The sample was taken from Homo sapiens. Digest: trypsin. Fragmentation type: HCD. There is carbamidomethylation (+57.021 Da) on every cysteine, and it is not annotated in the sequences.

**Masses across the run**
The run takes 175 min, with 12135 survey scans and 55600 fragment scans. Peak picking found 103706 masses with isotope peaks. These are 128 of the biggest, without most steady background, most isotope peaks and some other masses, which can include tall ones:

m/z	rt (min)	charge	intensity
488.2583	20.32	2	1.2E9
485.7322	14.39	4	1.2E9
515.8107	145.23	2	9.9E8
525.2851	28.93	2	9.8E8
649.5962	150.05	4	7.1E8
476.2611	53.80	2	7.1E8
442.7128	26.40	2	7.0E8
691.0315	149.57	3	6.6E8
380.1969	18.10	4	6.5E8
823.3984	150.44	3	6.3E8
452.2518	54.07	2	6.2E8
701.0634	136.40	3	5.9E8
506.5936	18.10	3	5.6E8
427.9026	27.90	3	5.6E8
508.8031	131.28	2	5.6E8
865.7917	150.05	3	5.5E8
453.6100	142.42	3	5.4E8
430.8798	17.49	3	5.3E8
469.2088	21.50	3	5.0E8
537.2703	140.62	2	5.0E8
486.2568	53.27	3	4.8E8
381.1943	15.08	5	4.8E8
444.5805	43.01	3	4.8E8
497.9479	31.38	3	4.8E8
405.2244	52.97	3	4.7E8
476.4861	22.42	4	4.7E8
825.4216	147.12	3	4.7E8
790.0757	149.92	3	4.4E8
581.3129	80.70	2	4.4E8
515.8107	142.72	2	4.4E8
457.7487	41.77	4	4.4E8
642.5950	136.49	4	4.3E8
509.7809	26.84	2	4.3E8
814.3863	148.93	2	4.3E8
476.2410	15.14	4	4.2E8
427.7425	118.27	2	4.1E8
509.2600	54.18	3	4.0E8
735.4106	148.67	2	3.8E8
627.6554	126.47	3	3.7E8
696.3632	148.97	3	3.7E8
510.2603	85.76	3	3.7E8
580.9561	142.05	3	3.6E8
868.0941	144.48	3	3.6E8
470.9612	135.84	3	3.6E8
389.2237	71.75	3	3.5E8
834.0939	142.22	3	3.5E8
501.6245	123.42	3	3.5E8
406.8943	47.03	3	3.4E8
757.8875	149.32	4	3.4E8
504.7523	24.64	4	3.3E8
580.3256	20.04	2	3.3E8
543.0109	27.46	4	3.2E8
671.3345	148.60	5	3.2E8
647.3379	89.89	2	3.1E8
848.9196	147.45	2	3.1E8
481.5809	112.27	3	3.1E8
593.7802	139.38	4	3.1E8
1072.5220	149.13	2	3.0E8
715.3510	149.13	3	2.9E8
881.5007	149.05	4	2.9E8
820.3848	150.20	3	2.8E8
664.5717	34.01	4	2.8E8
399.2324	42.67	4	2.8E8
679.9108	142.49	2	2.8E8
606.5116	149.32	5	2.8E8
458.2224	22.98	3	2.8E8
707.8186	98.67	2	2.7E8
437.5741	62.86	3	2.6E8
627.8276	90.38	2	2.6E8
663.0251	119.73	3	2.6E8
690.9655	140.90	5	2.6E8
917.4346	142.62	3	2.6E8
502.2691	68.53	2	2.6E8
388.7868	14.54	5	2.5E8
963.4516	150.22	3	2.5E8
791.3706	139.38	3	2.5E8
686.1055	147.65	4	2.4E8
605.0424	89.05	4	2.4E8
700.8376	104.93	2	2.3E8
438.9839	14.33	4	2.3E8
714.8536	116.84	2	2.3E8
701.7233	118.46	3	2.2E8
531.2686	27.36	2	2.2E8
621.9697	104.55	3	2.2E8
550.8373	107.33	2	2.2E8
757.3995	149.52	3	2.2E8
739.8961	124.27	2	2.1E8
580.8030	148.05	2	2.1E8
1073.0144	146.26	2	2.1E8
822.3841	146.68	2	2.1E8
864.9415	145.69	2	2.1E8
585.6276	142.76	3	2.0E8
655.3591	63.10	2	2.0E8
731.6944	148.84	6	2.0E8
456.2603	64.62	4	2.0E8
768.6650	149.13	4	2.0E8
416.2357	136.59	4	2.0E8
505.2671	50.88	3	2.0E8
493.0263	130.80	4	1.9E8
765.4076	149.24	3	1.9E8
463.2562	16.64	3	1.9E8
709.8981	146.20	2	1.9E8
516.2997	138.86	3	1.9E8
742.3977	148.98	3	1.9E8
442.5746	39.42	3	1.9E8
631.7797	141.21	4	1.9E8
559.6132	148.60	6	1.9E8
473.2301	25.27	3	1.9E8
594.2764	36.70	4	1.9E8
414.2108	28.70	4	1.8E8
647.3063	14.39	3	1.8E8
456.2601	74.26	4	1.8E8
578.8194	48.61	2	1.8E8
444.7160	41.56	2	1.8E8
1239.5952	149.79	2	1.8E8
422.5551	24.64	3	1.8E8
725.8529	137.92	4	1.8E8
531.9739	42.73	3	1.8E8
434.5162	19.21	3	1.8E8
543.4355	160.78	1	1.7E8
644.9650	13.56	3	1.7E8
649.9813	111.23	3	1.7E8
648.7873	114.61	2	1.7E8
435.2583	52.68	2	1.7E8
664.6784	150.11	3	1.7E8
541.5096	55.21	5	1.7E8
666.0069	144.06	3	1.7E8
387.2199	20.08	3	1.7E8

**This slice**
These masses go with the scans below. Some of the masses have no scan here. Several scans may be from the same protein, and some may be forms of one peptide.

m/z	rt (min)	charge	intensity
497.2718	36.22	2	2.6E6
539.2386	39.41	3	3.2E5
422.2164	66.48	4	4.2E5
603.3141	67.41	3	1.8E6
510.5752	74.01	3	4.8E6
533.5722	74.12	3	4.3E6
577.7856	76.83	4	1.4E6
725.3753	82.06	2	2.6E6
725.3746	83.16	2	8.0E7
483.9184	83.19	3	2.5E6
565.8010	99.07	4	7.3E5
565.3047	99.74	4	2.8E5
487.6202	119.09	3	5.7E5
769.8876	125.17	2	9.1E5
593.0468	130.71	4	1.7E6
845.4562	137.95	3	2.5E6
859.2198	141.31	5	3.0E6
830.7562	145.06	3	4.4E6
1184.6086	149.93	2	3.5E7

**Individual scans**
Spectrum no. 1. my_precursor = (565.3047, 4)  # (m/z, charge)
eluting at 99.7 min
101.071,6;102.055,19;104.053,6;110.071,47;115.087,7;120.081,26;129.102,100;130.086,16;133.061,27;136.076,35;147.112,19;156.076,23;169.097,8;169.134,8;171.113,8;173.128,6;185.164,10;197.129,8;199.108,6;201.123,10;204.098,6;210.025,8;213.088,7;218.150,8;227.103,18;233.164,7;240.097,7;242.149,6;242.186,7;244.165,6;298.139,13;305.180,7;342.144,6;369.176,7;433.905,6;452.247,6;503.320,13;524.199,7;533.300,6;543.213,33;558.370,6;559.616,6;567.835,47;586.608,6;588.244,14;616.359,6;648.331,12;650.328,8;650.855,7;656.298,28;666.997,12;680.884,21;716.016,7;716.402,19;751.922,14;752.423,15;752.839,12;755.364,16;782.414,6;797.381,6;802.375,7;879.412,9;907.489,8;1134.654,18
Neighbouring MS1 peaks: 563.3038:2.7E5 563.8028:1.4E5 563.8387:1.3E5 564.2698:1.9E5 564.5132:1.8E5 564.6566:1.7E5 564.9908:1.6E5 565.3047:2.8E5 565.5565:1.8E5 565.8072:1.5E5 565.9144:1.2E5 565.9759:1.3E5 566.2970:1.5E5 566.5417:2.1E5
Top hit: KVPRLPATAAEPEAAVISNGEH with an M+1 precursor - 90%
From: Hydroxymethylglutaryl-CoA synthase, cytoplasmic (HMGCS1, Q01581)
Marked peaks:
immonium E	102.055
immonium H	110.071
y1	156.076
int(AAV)	242.149
int(AEP)	298.139
y3	342.144
y7-H2O^2+	369.176
b10^2+	503.320
y5	543.213
b11^2+	567.835
b12^2+	616.359
y6	656.298
b13^2+	680.884
b14^2+	716.402
b15^2+	751.922
b15^2+ 13C	752.423
y7	755.364
b11	1134.654

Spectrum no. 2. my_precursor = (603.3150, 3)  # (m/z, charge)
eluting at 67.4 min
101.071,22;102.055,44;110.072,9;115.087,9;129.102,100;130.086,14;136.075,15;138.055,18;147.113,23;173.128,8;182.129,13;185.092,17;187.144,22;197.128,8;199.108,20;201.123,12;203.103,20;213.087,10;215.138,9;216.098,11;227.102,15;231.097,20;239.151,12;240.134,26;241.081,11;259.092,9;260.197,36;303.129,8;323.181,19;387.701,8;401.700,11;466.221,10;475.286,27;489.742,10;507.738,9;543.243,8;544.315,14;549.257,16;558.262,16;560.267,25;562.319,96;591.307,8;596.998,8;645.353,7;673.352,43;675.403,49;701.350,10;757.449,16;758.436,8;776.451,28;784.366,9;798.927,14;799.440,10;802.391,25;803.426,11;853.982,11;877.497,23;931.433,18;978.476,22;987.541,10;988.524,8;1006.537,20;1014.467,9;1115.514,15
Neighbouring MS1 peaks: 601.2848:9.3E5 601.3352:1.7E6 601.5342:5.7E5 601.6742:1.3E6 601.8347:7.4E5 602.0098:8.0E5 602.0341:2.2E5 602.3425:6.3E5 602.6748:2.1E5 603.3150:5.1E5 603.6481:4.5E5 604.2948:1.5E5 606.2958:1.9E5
Top hit: TEKSNIEETTISSQKI - 99%
From: Alpha-internexin (INA, Q16352)
Marked peaks:
immonium Q	101.071
immonium E	102.055
int(IS-CO)	173.128
int(TI-CO)	187.144
int(TI-H2O)	197.128
int(IS)	201.123
a2	203.103
b2-H2O	213.087
int(TI)	215.138
int(SQ)	216.098
b2	231.097
int(EE-H2O)	241.081
int(EE)	259.092
y2	260.197
int(SSQ)	303.129
b7^2+	401.700
b8^2+	466.221
y4	475.286
b9-H2O^2+	507.738
b5-NH3	543.243
b10-H2O^2+	558.262
b5	560.267
y5	562.319
a6	645.353
b6	673.352
y6	675.403
y7-H2O	758.436
y7	776.451
b7	802.391
y8	877.497
b8	931.433
y9-H2O	988.524
y9	1006.537
b9-H2O	1014.467
b10-H2O	1115.514

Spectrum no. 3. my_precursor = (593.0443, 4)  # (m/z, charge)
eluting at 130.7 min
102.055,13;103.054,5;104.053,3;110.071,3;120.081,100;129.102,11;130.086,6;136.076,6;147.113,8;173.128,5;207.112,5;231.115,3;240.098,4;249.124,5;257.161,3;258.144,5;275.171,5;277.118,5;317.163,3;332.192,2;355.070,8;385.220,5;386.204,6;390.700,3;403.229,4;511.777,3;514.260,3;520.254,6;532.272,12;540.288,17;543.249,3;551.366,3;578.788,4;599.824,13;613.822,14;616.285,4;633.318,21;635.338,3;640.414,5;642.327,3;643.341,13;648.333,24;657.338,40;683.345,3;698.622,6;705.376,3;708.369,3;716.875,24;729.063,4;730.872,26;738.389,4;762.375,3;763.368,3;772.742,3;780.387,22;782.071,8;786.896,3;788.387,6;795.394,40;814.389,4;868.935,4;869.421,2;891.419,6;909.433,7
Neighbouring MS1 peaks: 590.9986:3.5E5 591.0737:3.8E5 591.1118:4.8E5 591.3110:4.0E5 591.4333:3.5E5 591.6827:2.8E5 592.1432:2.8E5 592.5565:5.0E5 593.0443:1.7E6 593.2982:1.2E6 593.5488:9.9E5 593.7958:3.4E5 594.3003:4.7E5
Top hit: ANRQREPGLGFSFEFTEQQK - 99%
From: Medium-chain specific acyl-CoA dehydrogenase, mitochondrial (ACADM, P11310)
Marked peaks:
immonium E	102.055
immonium F	120.081
y1-H2O	129.102
y1-NH3	130.086
y1	147.113
int(FT)	249.124
y2-H2O	257.161
y2-NH3	258.144
y2	275.171
int(FE)	277.118
y5^2+	317.163
y3-H2O	385.220
y3-NH3	386.204
y6^2+	390.700
y3	403.229
b9^2+	511.777
y4-H2O	514.260
y4	532.272
b10^2+	540.288
b11^2+	613.822
y5	633.318
b12-H2O^2+	648.333
b12^2+	657.338
b13^2+	730.872
y6-H2O	762.375
y6-NH3	763.368
y6	780.387
b14^2+	795.394
b15^2+	868.935
y7-H2O	891.419
y7	909.433

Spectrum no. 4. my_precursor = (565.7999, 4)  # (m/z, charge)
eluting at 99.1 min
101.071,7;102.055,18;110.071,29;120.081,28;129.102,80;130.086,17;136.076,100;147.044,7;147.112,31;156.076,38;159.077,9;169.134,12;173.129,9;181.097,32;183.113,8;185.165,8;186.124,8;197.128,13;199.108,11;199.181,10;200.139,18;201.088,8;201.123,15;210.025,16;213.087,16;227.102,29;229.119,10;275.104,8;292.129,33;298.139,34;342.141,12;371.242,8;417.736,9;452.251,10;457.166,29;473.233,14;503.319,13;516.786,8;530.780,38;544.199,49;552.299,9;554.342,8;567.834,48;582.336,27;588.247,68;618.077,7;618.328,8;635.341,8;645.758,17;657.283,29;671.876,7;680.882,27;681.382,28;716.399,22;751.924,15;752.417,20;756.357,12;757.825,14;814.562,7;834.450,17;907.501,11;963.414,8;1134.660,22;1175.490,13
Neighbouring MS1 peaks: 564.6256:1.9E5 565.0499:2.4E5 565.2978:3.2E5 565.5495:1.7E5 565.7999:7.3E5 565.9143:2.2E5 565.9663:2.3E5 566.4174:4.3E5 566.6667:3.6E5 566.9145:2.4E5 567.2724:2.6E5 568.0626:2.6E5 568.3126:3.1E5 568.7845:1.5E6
Top hit: KVPRLPATAAEPEAAVISN(+0.98)GEH with an M+2 precursor - 85%
From: Hydroxymethylglutaryl-CoA synthase, cytoplasmic (HMGCS1, Q01581)
Marked peaks:
immonium E	102.055
immonium H	110.071
y1	156.076
int(AEP)	298.139
y3	342.141
y4	457.166
y5	544.199
b11^2+	567.834
y6	657.283
b13-H2O^2+	671.876
b13^2+	680.882
b13^2+ 13C	681.382
b14^2+	716.399
b15^2+	751.924
y7	756.357
b11	1134.660

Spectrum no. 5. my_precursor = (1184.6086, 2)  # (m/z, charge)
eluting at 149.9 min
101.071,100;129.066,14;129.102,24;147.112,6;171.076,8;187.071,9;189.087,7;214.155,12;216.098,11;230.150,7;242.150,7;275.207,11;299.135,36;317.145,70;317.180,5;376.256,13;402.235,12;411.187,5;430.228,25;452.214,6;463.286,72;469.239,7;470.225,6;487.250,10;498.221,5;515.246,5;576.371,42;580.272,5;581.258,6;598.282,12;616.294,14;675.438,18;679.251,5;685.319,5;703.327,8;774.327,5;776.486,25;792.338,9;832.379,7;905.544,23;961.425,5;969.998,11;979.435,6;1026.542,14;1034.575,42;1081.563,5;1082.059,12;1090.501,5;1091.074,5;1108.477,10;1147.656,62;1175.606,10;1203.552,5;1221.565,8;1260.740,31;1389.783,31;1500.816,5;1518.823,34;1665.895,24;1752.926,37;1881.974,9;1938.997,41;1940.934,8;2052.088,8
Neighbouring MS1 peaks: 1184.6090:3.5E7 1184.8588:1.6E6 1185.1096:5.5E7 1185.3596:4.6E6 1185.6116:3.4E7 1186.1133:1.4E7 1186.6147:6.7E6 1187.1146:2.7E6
Top hit: TSQIGESFEEILEETVISTKK - 99%
From: Alpha-internexin (INA, Q16352)
Marked peaks:
immonium Q	101.071
y1-H2O	129.102
y1	147.112
b2-H2O	171.076
int(GE)	187.071
b2	189.087
int(QI-CO)	214.155
int(SQ)	216.098
int(TK)	230.150
int(QI)	242.150
y2	275.207
b3-H2O	299.135
b3	317.145
int(STK)	317.180
y3	376.256
a4	402.235
b4	430.228
y4	463.286
b5-H2O	469.239
b5-NH3	470.225
b5	487.250
y5	576.371
b6-H2O	598.282
b6	616.294
y6	675.438
b7-H2O	685.319
b7	703.327
y7	776.486
b8-H2O	832.379
b9-H2O	961.425
y17^2+	969.998
b9	979.435
y18^2+	1026.542
y9	1034.575
y19-H2O^2+	1081.563
y19-NH3^2+	1082.059
b10	1108.477
y10	1147.656
prec-H2O^2+	1175.606
b11-H2O	1203.552
b11	1221.565
y11	1260.740
y12	1389.783
y13-H2O	1500.816
y13	1518.823
y14	1665.895
y15	1752.926
y16	1881.974
y17	1938.997
y18	2052.088

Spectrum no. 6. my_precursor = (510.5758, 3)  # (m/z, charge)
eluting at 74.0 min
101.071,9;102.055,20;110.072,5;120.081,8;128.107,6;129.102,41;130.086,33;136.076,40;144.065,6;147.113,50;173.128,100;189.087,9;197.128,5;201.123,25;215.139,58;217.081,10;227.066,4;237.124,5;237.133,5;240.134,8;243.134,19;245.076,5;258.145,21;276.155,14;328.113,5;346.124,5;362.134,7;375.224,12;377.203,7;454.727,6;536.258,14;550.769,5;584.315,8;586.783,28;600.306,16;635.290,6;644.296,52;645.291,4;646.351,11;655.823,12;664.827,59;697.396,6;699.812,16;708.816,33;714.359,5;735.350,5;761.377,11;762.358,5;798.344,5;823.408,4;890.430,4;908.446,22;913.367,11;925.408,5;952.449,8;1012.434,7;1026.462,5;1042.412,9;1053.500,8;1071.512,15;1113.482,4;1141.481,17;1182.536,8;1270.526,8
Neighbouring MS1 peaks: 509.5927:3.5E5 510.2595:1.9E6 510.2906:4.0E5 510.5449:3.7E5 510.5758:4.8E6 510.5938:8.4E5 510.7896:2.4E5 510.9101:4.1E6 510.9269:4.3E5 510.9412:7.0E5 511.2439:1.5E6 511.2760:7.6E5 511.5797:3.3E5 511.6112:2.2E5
Top hit: LEDTYFDRDVEK - 99%
From: Hydroxymethylglutaryl-CoA synthase, cytoplasmic (HMGCS1, Q01581)
Marked peaks:
immonium E	102.055
immonium F	120.081
y1-H2O	129.102
y1-NH3	130.086
immonium Y	136.076
y1	147.113
int(DT-CO)	189.087
a2	215.139
int(DT)	217.081
int(ED-H2O)	227.066
b2	243.134
int(ED)	245.076
y2-H2O	258.145
y2	276.155
int(EDT-H2O)	328.113
int(EDT)	346.124
y3	375.224
y7^2+	454.727
y8^2+	536.258
y9^2+	586.783
y10-H2O^2+	635.290
y10^2+	644.296
y5	646.351
y11-H2O^2+	699.812
y11^2+	708.816
y6	761.377
y7-H2O	890.430
y7	908.446
y8-H2O	1053.500
y8	1071.512

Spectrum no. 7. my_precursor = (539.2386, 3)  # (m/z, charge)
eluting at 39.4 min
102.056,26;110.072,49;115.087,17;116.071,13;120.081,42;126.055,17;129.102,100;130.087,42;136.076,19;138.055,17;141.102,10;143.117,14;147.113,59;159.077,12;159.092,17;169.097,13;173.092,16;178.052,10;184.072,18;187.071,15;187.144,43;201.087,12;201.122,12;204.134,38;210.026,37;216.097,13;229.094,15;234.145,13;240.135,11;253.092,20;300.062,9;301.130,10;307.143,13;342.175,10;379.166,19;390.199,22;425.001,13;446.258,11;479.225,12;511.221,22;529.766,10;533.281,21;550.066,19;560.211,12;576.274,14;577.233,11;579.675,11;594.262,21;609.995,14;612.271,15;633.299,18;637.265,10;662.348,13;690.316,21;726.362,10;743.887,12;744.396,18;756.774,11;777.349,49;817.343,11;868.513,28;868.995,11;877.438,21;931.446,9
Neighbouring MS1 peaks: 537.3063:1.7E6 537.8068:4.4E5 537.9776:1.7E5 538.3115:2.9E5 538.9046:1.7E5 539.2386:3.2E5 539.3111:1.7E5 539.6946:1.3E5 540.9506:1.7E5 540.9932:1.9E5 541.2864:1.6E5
Top hit: NNLHDPM(+15.99)SGGWGEGK with an M+1 precursor - 85% or NNLHDP(+15.99)MSGGWGEGK with an M+1 precursor - 15%
From: Amyloid beta precursor protein binding family B member 1 (APBB1, O00213)
Marked peaks for the first candidate:
immonium E	102.056
immonium H	110.072
y1-H2O	129.102
y1-NH3	130.087
y1	147.113
immonium W	159.092
y2	204.134
b2	229.094
int(GGW)	301.130
b3	342.175
y4	390.199
y10-CH4SO^2+	479.225
y10^2+	511.221
y5	576.274
b5-NH3	577.233
b5	594.262
y6	633.299
y12^2+	637.265
y7	690.316
y8	777.349

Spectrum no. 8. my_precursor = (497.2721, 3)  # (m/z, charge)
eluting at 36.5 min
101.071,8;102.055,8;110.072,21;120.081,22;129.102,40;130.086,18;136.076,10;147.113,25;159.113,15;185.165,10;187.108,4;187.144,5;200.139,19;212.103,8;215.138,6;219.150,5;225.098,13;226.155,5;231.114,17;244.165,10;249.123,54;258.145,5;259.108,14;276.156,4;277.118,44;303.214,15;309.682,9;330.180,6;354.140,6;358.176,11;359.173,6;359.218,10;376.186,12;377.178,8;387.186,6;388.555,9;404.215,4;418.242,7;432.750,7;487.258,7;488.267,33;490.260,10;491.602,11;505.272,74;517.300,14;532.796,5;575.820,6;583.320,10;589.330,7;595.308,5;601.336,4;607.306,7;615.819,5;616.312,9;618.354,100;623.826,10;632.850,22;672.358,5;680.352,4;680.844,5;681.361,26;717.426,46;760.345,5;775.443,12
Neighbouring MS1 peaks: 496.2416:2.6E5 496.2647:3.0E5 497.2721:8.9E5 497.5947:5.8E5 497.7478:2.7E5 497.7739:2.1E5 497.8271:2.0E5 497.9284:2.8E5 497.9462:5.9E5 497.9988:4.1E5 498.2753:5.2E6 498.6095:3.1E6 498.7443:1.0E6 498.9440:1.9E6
Top hit: KPNFEVGSSRQLK - 85%
From: Anamorsin (CIAPIN1, Q6FI81)
Marked peaks:
immonium Q	101.071
immonium E	102.055
immonium F	120.081
y1-H2O	129.102
y1-NH3	130.086
y1	147.113
b2	226.155
prec-NH3^3+	491.602
y10^2+	575.820
b11-NH3^2+	607.306
b11^2+	615.819
b5	616.312
y11-H2O^2+	623.826
b12^2+	672.358
y12^2+	681.361
y7	775.443

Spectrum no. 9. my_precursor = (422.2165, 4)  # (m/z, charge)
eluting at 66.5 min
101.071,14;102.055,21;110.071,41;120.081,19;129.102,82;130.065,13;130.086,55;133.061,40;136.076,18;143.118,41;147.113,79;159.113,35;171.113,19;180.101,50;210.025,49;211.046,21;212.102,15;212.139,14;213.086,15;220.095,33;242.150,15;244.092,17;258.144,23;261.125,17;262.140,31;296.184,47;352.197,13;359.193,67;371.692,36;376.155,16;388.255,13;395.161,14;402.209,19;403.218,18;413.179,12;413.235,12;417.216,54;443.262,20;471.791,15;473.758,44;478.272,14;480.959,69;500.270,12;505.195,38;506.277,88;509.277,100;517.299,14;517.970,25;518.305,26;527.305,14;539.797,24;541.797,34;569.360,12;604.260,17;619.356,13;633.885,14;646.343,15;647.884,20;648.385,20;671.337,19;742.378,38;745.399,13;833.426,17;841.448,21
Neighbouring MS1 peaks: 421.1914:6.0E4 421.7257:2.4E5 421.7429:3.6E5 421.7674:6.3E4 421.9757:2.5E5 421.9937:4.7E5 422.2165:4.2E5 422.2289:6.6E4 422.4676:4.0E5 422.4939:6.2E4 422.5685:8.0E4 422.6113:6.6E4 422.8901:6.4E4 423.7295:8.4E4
Top hit: LM(+15.99)DEVAGIVAARHCK - 99%
From: Cytosolic acyl coenzyme A thioester hydrolase (ACOT7, O00154)
Marked peaks:
immonium E	102.055
immonium H	110.071
y1-H2O	129.102
y1-NH3	130.086
y1	147.113
int(AGI)	242.150
b2	261.125
y6^2+	371.692
b3	376.155
b4	505.195
y9^2+	506.277
y10^2+	541.797
b5	604.260
y5	671.337
y6	742.378
y7	841.448

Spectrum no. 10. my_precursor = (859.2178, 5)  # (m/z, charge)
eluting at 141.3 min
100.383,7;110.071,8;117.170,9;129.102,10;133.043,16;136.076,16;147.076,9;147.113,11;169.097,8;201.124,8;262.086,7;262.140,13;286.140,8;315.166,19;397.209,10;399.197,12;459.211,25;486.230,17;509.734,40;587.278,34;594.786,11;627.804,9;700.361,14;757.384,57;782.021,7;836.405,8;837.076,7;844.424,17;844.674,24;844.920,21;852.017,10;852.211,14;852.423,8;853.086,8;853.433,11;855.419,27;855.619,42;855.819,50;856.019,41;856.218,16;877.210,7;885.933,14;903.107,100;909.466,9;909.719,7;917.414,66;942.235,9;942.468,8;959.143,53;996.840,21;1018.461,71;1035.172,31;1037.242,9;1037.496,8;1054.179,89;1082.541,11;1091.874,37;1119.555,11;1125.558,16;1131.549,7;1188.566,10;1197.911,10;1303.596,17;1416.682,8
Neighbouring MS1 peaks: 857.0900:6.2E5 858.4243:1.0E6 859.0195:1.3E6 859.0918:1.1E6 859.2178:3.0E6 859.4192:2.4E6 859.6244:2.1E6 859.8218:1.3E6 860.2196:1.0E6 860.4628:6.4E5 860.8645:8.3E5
Top hit: LSPYPSSPMRRPQSADAYMTRSLNPALDGLTCGLTSHDK with an M+1 precursor - 70% or LSPYPSSPMRRPQSADAYMTRSLN(+0.98)PALDGLTCGLTSHDK - 20%
From: WD repeat-containing protein 47 (WDR47, O94967)
Marked peaks for the first candidate:
immonium H	110.071
y1-H2O	129.102
immonium C(cam)	133.043
immonium Y	136.076
y1	147.113
int(PA)	169.097
b2	201.124
int(TC)	262.086
y2	262.140
int(LDG)	286.140
int(SLN)	315.166
int(PALD)	397.209
y3	399.197
y8^2+	459.211
y4	486.230
y9^2+	509.734
y5	587.278
y11^2+	594.786
y6	700.361
y7	757.384
y38^5+	836.405
prec-H2O^5+	855.419
prec-NH3^5+	855.619
prec-NH3^5+ 13C	855.819
prec-NH3^5+ 13C2	856.019
prec-NH3^5+ 13C3	856.218
b16^2+	885.933
b24^3+	903.107
y8	917.414
b26^3+	959.143
b27^3+	996.840
y9	1018.461
b28^3+	1035.172
b29^3+	1054.179
b30^3+	1091.874
b31^3+	1125.558
y10	1131.549
y11	1188.566
b33^3+	1197.911
y12	1303.596
y13	1416.682

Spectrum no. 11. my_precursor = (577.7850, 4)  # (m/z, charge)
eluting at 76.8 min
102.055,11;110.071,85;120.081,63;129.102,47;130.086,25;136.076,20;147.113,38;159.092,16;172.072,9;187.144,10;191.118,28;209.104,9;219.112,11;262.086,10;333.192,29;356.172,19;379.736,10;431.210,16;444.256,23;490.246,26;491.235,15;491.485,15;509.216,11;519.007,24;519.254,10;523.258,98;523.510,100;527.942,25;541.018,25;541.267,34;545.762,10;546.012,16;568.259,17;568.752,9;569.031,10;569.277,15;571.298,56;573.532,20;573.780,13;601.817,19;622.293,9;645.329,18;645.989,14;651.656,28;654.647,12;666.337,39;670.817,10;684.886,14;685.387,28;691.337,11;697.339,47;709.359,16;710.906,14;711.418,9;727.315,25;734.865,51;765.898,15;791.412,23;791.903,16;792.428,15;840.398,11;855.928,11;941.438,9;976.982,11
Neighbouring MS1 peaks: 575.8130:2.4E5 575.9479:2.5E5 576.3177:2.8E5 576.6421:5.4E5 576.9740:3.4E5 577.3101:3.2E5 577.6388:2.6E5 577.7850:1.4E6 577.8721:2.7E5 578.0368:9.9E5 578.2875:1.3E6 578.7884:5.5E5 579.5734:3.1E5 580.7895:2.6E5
Top hit: FAHGNAELHEWEERRDALK - 99%
From: Zinc finger CCCH domain-containing protein 7A (ZC3H7A, Q8IWR0)
Marked peaks:
immonium E	102.055
immonium H	110.071
immonium F	120.081
y1-H2O	129.102
y1-NH3	130.086
y1	147.113
immonium W	159.092
int(GN)	172.072
a2	191.118
int(AH)	209.104
b2	219.112
b3	356.172
y6^2+	379.736
y7^2+	444.256
y11^3+	490.246
y17^4+	523.258
y17^4+ 13C	523.510
y12^3+	527.942
y18^4+	541.018
y18^4+ 13C	541.267
int(EERR)	571.298
prec-NH3^4+	573.532
prec-NH3^4+ 13C	573.780
y9^2+	601.817
y16^3+	651.656
y10^2+	666.337
y17^3+	697.339
b7	727.315
y11^2+	734.865
y12^2+	791.412
b8	840.398
y13^2+	855.928
y16^2+	976.982

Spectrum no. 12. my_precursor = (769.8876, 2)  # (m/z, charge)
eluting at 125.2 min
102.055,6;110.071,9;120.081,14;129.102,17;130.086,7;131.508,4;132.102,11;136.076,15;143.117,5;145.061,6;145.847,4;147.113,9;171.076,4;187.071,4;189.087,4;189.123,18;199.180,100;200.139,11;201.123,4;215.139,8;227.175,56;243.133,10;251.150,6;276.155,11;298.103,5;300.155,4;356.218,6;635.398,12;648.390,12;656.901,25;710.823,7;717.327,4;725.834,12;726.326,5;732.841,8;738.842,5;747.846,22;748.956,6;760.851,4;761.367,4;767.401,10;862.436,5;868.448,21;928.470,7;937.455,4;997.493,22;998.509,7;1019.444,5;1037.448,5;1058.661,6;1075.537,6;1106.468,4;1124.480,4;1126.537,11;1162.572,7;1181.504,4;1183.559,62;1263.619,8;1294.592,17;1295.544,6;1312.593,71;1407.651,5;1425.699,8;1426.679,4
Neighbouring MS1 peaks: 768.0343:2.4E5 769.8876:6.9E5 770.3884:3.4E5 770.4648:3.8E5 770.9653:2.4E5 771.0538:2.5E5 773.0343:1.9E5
Top hit: LLEGEETRFSTSGL - 99%
From: Alpha-internexin (INA, Q16352)
Marked peaks:
immonium E	102.055
immonium F	120.081
y1	132.102
int(SG)	145.061
int(ST-H2O)	171.076
int(EG)	187.071
int(ST)	189.087
y2	189.123
a2	199.180
int(LE-CO)	215.139
b2	227.175
int(LE)	243.133
y3	276.155
int(LEG)	300.155
b3	356.218
prec-NH3^2+	761.367
y7	767.401
y8	868.448
b8	928.470
y9	997.493
b9	1075.537
y10	1126.537
b10	1162.572
y11	1183.559
b11	1263.619
y12-H2O	1294.592
y12	1312.593

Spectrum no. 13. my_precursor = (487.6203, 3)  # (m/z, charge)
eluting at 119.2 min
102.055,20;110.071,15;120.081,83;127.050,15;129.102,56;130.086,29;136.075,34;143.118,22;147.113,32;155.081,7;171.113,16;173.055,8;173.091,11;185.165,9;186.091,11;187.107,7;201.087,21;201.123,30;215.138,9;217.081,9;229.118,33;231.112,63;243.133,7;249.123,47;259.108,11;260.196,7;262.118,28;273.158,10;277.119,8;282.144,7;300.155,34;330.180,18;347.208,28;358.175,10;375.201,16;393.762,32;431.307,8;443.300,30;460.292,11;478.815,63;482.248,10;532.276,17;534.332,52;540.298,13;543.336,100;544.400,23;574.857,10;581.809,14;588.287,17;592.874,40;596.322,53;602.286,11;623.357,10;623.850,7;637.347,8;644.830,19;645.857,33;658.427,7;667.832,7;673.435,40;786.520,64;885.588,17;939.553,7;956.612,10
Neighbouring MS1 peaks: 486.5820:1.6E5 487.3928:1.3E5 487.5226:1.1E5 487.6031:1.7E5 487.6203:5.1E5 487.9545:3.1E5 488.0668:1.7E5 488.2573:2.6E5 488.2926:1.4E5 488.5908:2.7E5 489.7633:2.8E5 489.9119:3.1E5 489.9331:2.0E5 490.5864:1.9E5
Top hit: EFVEAVLELRKK - 99%
From: Core histone macro-H2A.1 (MACROH2A1, O75367)
Marked peaks:
a1	102.055
immonium F	120.081
y1-H2O	129.102
y1-NH3	130.086
int(AV-CO)	143.118
y1	147.113
int(AV)	171.113
int(EA-CO)	173.091
int(EA)	201.087
int(VE-CO)	201.123
int(LE-CO)	215.138
int(VE)	229.118
int(LE)	243.133
a2	249.123
b2-H2O	259.108
b2	277.119
int(VEA-H2O)	282.144
int(VEA)	300.155
b3-H2O	358.175
y6^2+	393.762
y3	431.307
y7^2+	443.300
y8^2+	478.815
y9-H2O^2+	534.332
y9^2+	543.336
y4	544.400
y10^2+	592.874
y5	673.435
y6	786.520
y7	885.588
y8	956.612

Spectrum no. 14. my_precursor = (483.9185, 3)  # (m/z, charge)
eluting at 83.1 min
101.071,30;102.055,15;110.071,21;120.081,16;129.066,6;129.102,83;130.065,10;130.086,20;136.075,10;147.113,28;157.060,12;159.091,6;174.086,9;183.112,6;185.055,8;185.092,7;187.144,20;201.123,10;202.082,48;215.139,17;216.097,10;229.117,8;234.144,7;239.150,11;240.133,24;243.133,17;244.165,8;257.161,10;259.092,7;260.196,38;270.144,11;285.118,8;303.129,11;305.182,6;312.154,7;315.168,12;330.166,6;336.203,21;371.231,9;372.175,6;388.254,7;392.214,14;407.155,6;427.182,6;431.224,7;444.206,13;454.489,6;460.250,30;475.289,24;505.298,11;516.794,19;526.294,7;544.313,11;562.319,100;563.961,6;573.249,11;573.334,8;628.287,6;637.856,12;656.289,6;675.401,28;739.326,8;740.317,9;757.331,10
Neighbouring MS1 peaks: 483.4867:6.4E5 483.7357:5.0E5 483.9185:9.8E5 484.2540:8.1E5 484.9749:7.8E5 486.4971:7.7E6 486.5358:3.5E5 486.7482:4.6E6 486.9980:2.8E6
Compared with scan 2, this peptide measures about 358.19 Da lighter. Shared peaks include scan 2's y2, y4, y5 and y6. Moved by the same mass: scan 2's b5 to 202.082 (b2 here), b6 to 315.168 (b3 here), b7 to 444.206 (b4 here), b8 to 573.249 (b5 here).
Top hit: SNIEETTISSQKI - 99%
From: Alpha-internexin (INA, Q16352)
Marked peaks:
immonium Q	101.071
immonium E	102.055
a2	174.086
b2-NH3	185.055
b2	202.082
y2	260.196
int(SSQ-H2O)	285.118
int(SSQ)	303.129
b3	315.168
y3-NH3	371.231
int(IEE)	372.175
y3	388.254
b4-NH3	427.182
int(SSQK)	431.224
b4	444.206
y4	475.289
y5-H2O	544.313
y5	562.319
b5	573.249
b6-H2O	656.289
y6	675.401
b7-H2O	757.331

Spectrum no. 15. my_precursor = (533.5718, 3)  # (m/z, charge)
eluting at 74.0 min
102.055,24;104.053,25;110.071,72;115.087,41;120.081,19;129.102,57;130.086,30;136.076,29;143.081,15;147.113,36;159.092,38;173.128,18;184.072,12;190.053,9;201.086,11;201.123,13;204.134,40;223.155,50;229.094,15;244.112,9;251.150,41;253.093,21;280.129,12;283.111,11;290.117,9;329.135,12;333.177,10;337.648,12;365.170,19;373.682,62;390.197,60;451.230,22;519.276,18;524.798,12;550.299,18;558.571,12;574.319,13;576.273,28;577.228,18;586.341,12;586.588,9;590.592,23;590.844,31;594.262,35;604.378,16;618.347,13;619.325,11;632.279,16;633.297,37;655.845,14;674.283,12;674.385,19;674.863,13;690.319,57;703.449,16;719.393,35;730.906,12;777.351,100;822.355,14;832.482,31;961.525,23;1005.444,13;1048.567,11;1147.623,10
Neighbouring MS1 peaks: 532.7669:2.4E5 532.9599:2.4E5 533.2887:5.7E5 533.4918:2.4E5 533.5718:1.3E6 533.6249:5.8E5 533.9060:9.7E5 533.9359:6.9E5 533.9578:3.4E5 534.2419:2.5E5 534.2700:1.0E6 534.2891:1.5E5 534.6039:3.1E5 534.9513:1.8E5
Top hit: NNLHDPMSGGWGEGK - 99%
From: Amyloid beta precursor protein binding family B member 1 (APBB1, O00213)
Marked peaks:
immonium E	102.055
immonium M	104.053
immonium H	110.071
y1-H2O	129.102
y1-NH3	130.086
y1	147.113
immonium W	159.092
y2	204.134
int(LH-CO)	223.155
b2	229.094
int(LH)	251.150
int(HD)	253.093
y5-NH3^2+	280.129
y3	333.177
b6-NH3^2+	337.648
y4	390.197
y5	576.273
b5	594.262
y6	633.297
b6-NH3	674.283
y7	690.319
y8	777.351
b7	822.355
y10	1005.444

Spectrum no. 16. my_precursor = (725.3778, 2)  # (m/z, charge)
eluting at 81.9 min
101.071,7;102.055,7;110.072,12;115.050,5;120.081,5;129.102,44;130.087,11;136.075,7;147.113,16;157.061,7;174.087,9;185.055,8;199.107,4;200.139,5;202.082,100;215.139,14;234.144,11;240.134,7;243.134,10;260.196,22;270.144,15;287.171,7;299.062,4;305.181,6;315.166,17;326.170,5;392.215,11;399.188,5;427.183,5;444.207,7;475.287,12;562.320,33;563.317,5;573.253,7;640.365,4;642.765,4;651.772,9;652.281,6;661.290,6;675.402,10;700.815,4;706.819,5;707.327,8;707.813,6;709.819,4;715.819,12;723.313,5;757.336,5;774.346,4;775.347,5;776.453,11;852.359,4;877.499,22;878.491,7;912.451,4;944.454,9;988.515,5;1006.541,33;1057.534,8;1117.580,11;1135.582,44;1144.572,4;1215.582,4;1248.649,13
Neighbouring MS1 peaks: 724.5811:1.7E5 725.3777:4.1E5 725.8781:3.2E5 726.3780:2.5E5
The same neutral mass as scan 14, in a different charge state. The peaks in common include scan 14's b2, b3, b4, b5, y2, y4, y5 and y6.
Top hit: SNIEETTISSQKI - 99%
From: Alpha-internexin (INA, Q16352)
Marked peaks:
immonium Q	101.071
immonium E	102.055
a2	174.087
b2-NH3	185.055
b2	202.082
int(TI)	215.139
int(IE)	243.134
y2	260.196
a3	287.171
b3	315.166
b4-NH3	427.183
b4	444.207
y4	475.287
y5	562.320
b5	573.253
y6	675.402
b7-H2O	757.336
b7	775.347
y7	776.453
y8	877.499
y9	1006.541
y10-H2O	1117.580
y10	1135.582

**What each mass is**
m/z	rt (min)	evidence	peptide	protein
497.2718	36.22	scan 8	KPNFEVGSSRQLK	CIAPIN1
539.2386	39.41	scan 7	NNLHDPM(+15.99)SGGWGEGK with an M+1 precursor (site uncertain)	APBB1
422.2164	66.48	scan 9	LM(+15.99)DEVAGIVAARHCK	ACOT7
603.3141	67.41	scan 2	TEKSNIEETTISSQKI	INA
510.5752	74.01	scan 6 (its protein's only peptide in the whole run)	LEDTYFDRDVEK	HMGCS1 (rests on one peptide)
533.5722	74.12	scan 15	NNLHDPMSGGWGEGK	APBB1
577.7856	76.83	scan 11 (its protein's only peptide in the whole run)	FAHGNAELHEWEERRDALK	ZC3H7A (rests on one peptide)
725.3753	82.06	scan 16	SNIEETTISSQKI	INA
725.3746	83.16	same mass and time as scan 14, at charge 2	SNIEETTISSQKI	INA
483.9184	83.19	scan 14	SNIEETTISSQKI	INA
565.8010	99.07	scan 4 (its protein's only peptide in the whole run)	KVPRLPATAAEPEAAVISN(+0.98)GEH with an M+2 precursor	HMGCS1 (rests on one peptide)
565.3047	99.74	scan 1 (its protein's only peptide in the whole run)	KVPRLPATAAEPEAAVISNGEH with an M+1 precursor	HMGCS1 (rests on one peptide)
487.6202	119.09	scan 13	EFVEAVLELRKK	MACROH2A1
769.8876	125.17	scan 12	LLEGEETRFSTSGL	INA
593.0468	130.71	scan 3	ANRQREPGLGFSFEFTEQQK	ACADM
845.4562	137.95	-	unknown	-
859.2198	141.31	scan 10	LSPYPSSPMRRPQSADAYMTRSLNPALDGLTCGLTSHDK with an M+1 precursor (uncertain)	WDR47
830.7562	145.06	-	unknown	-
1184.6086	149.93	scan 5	TSQIGESFEEILEETVISTKK	INA

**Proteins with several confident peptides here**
- Scans 1, 4 and 6: 2 peptides of Hydroxymethylglutaryl-CoA synthase, cytoplasmic (HMGCS1, Q01581). These scans cover residues 306-317 and 499-520 of its 520 residues.
- Scans 2, 5, 12, 14 and 16: 4 peptides of Alpha-internexin (INA, Q16352). These scans cover residues 399-412 and 463-499 of its 499 residues.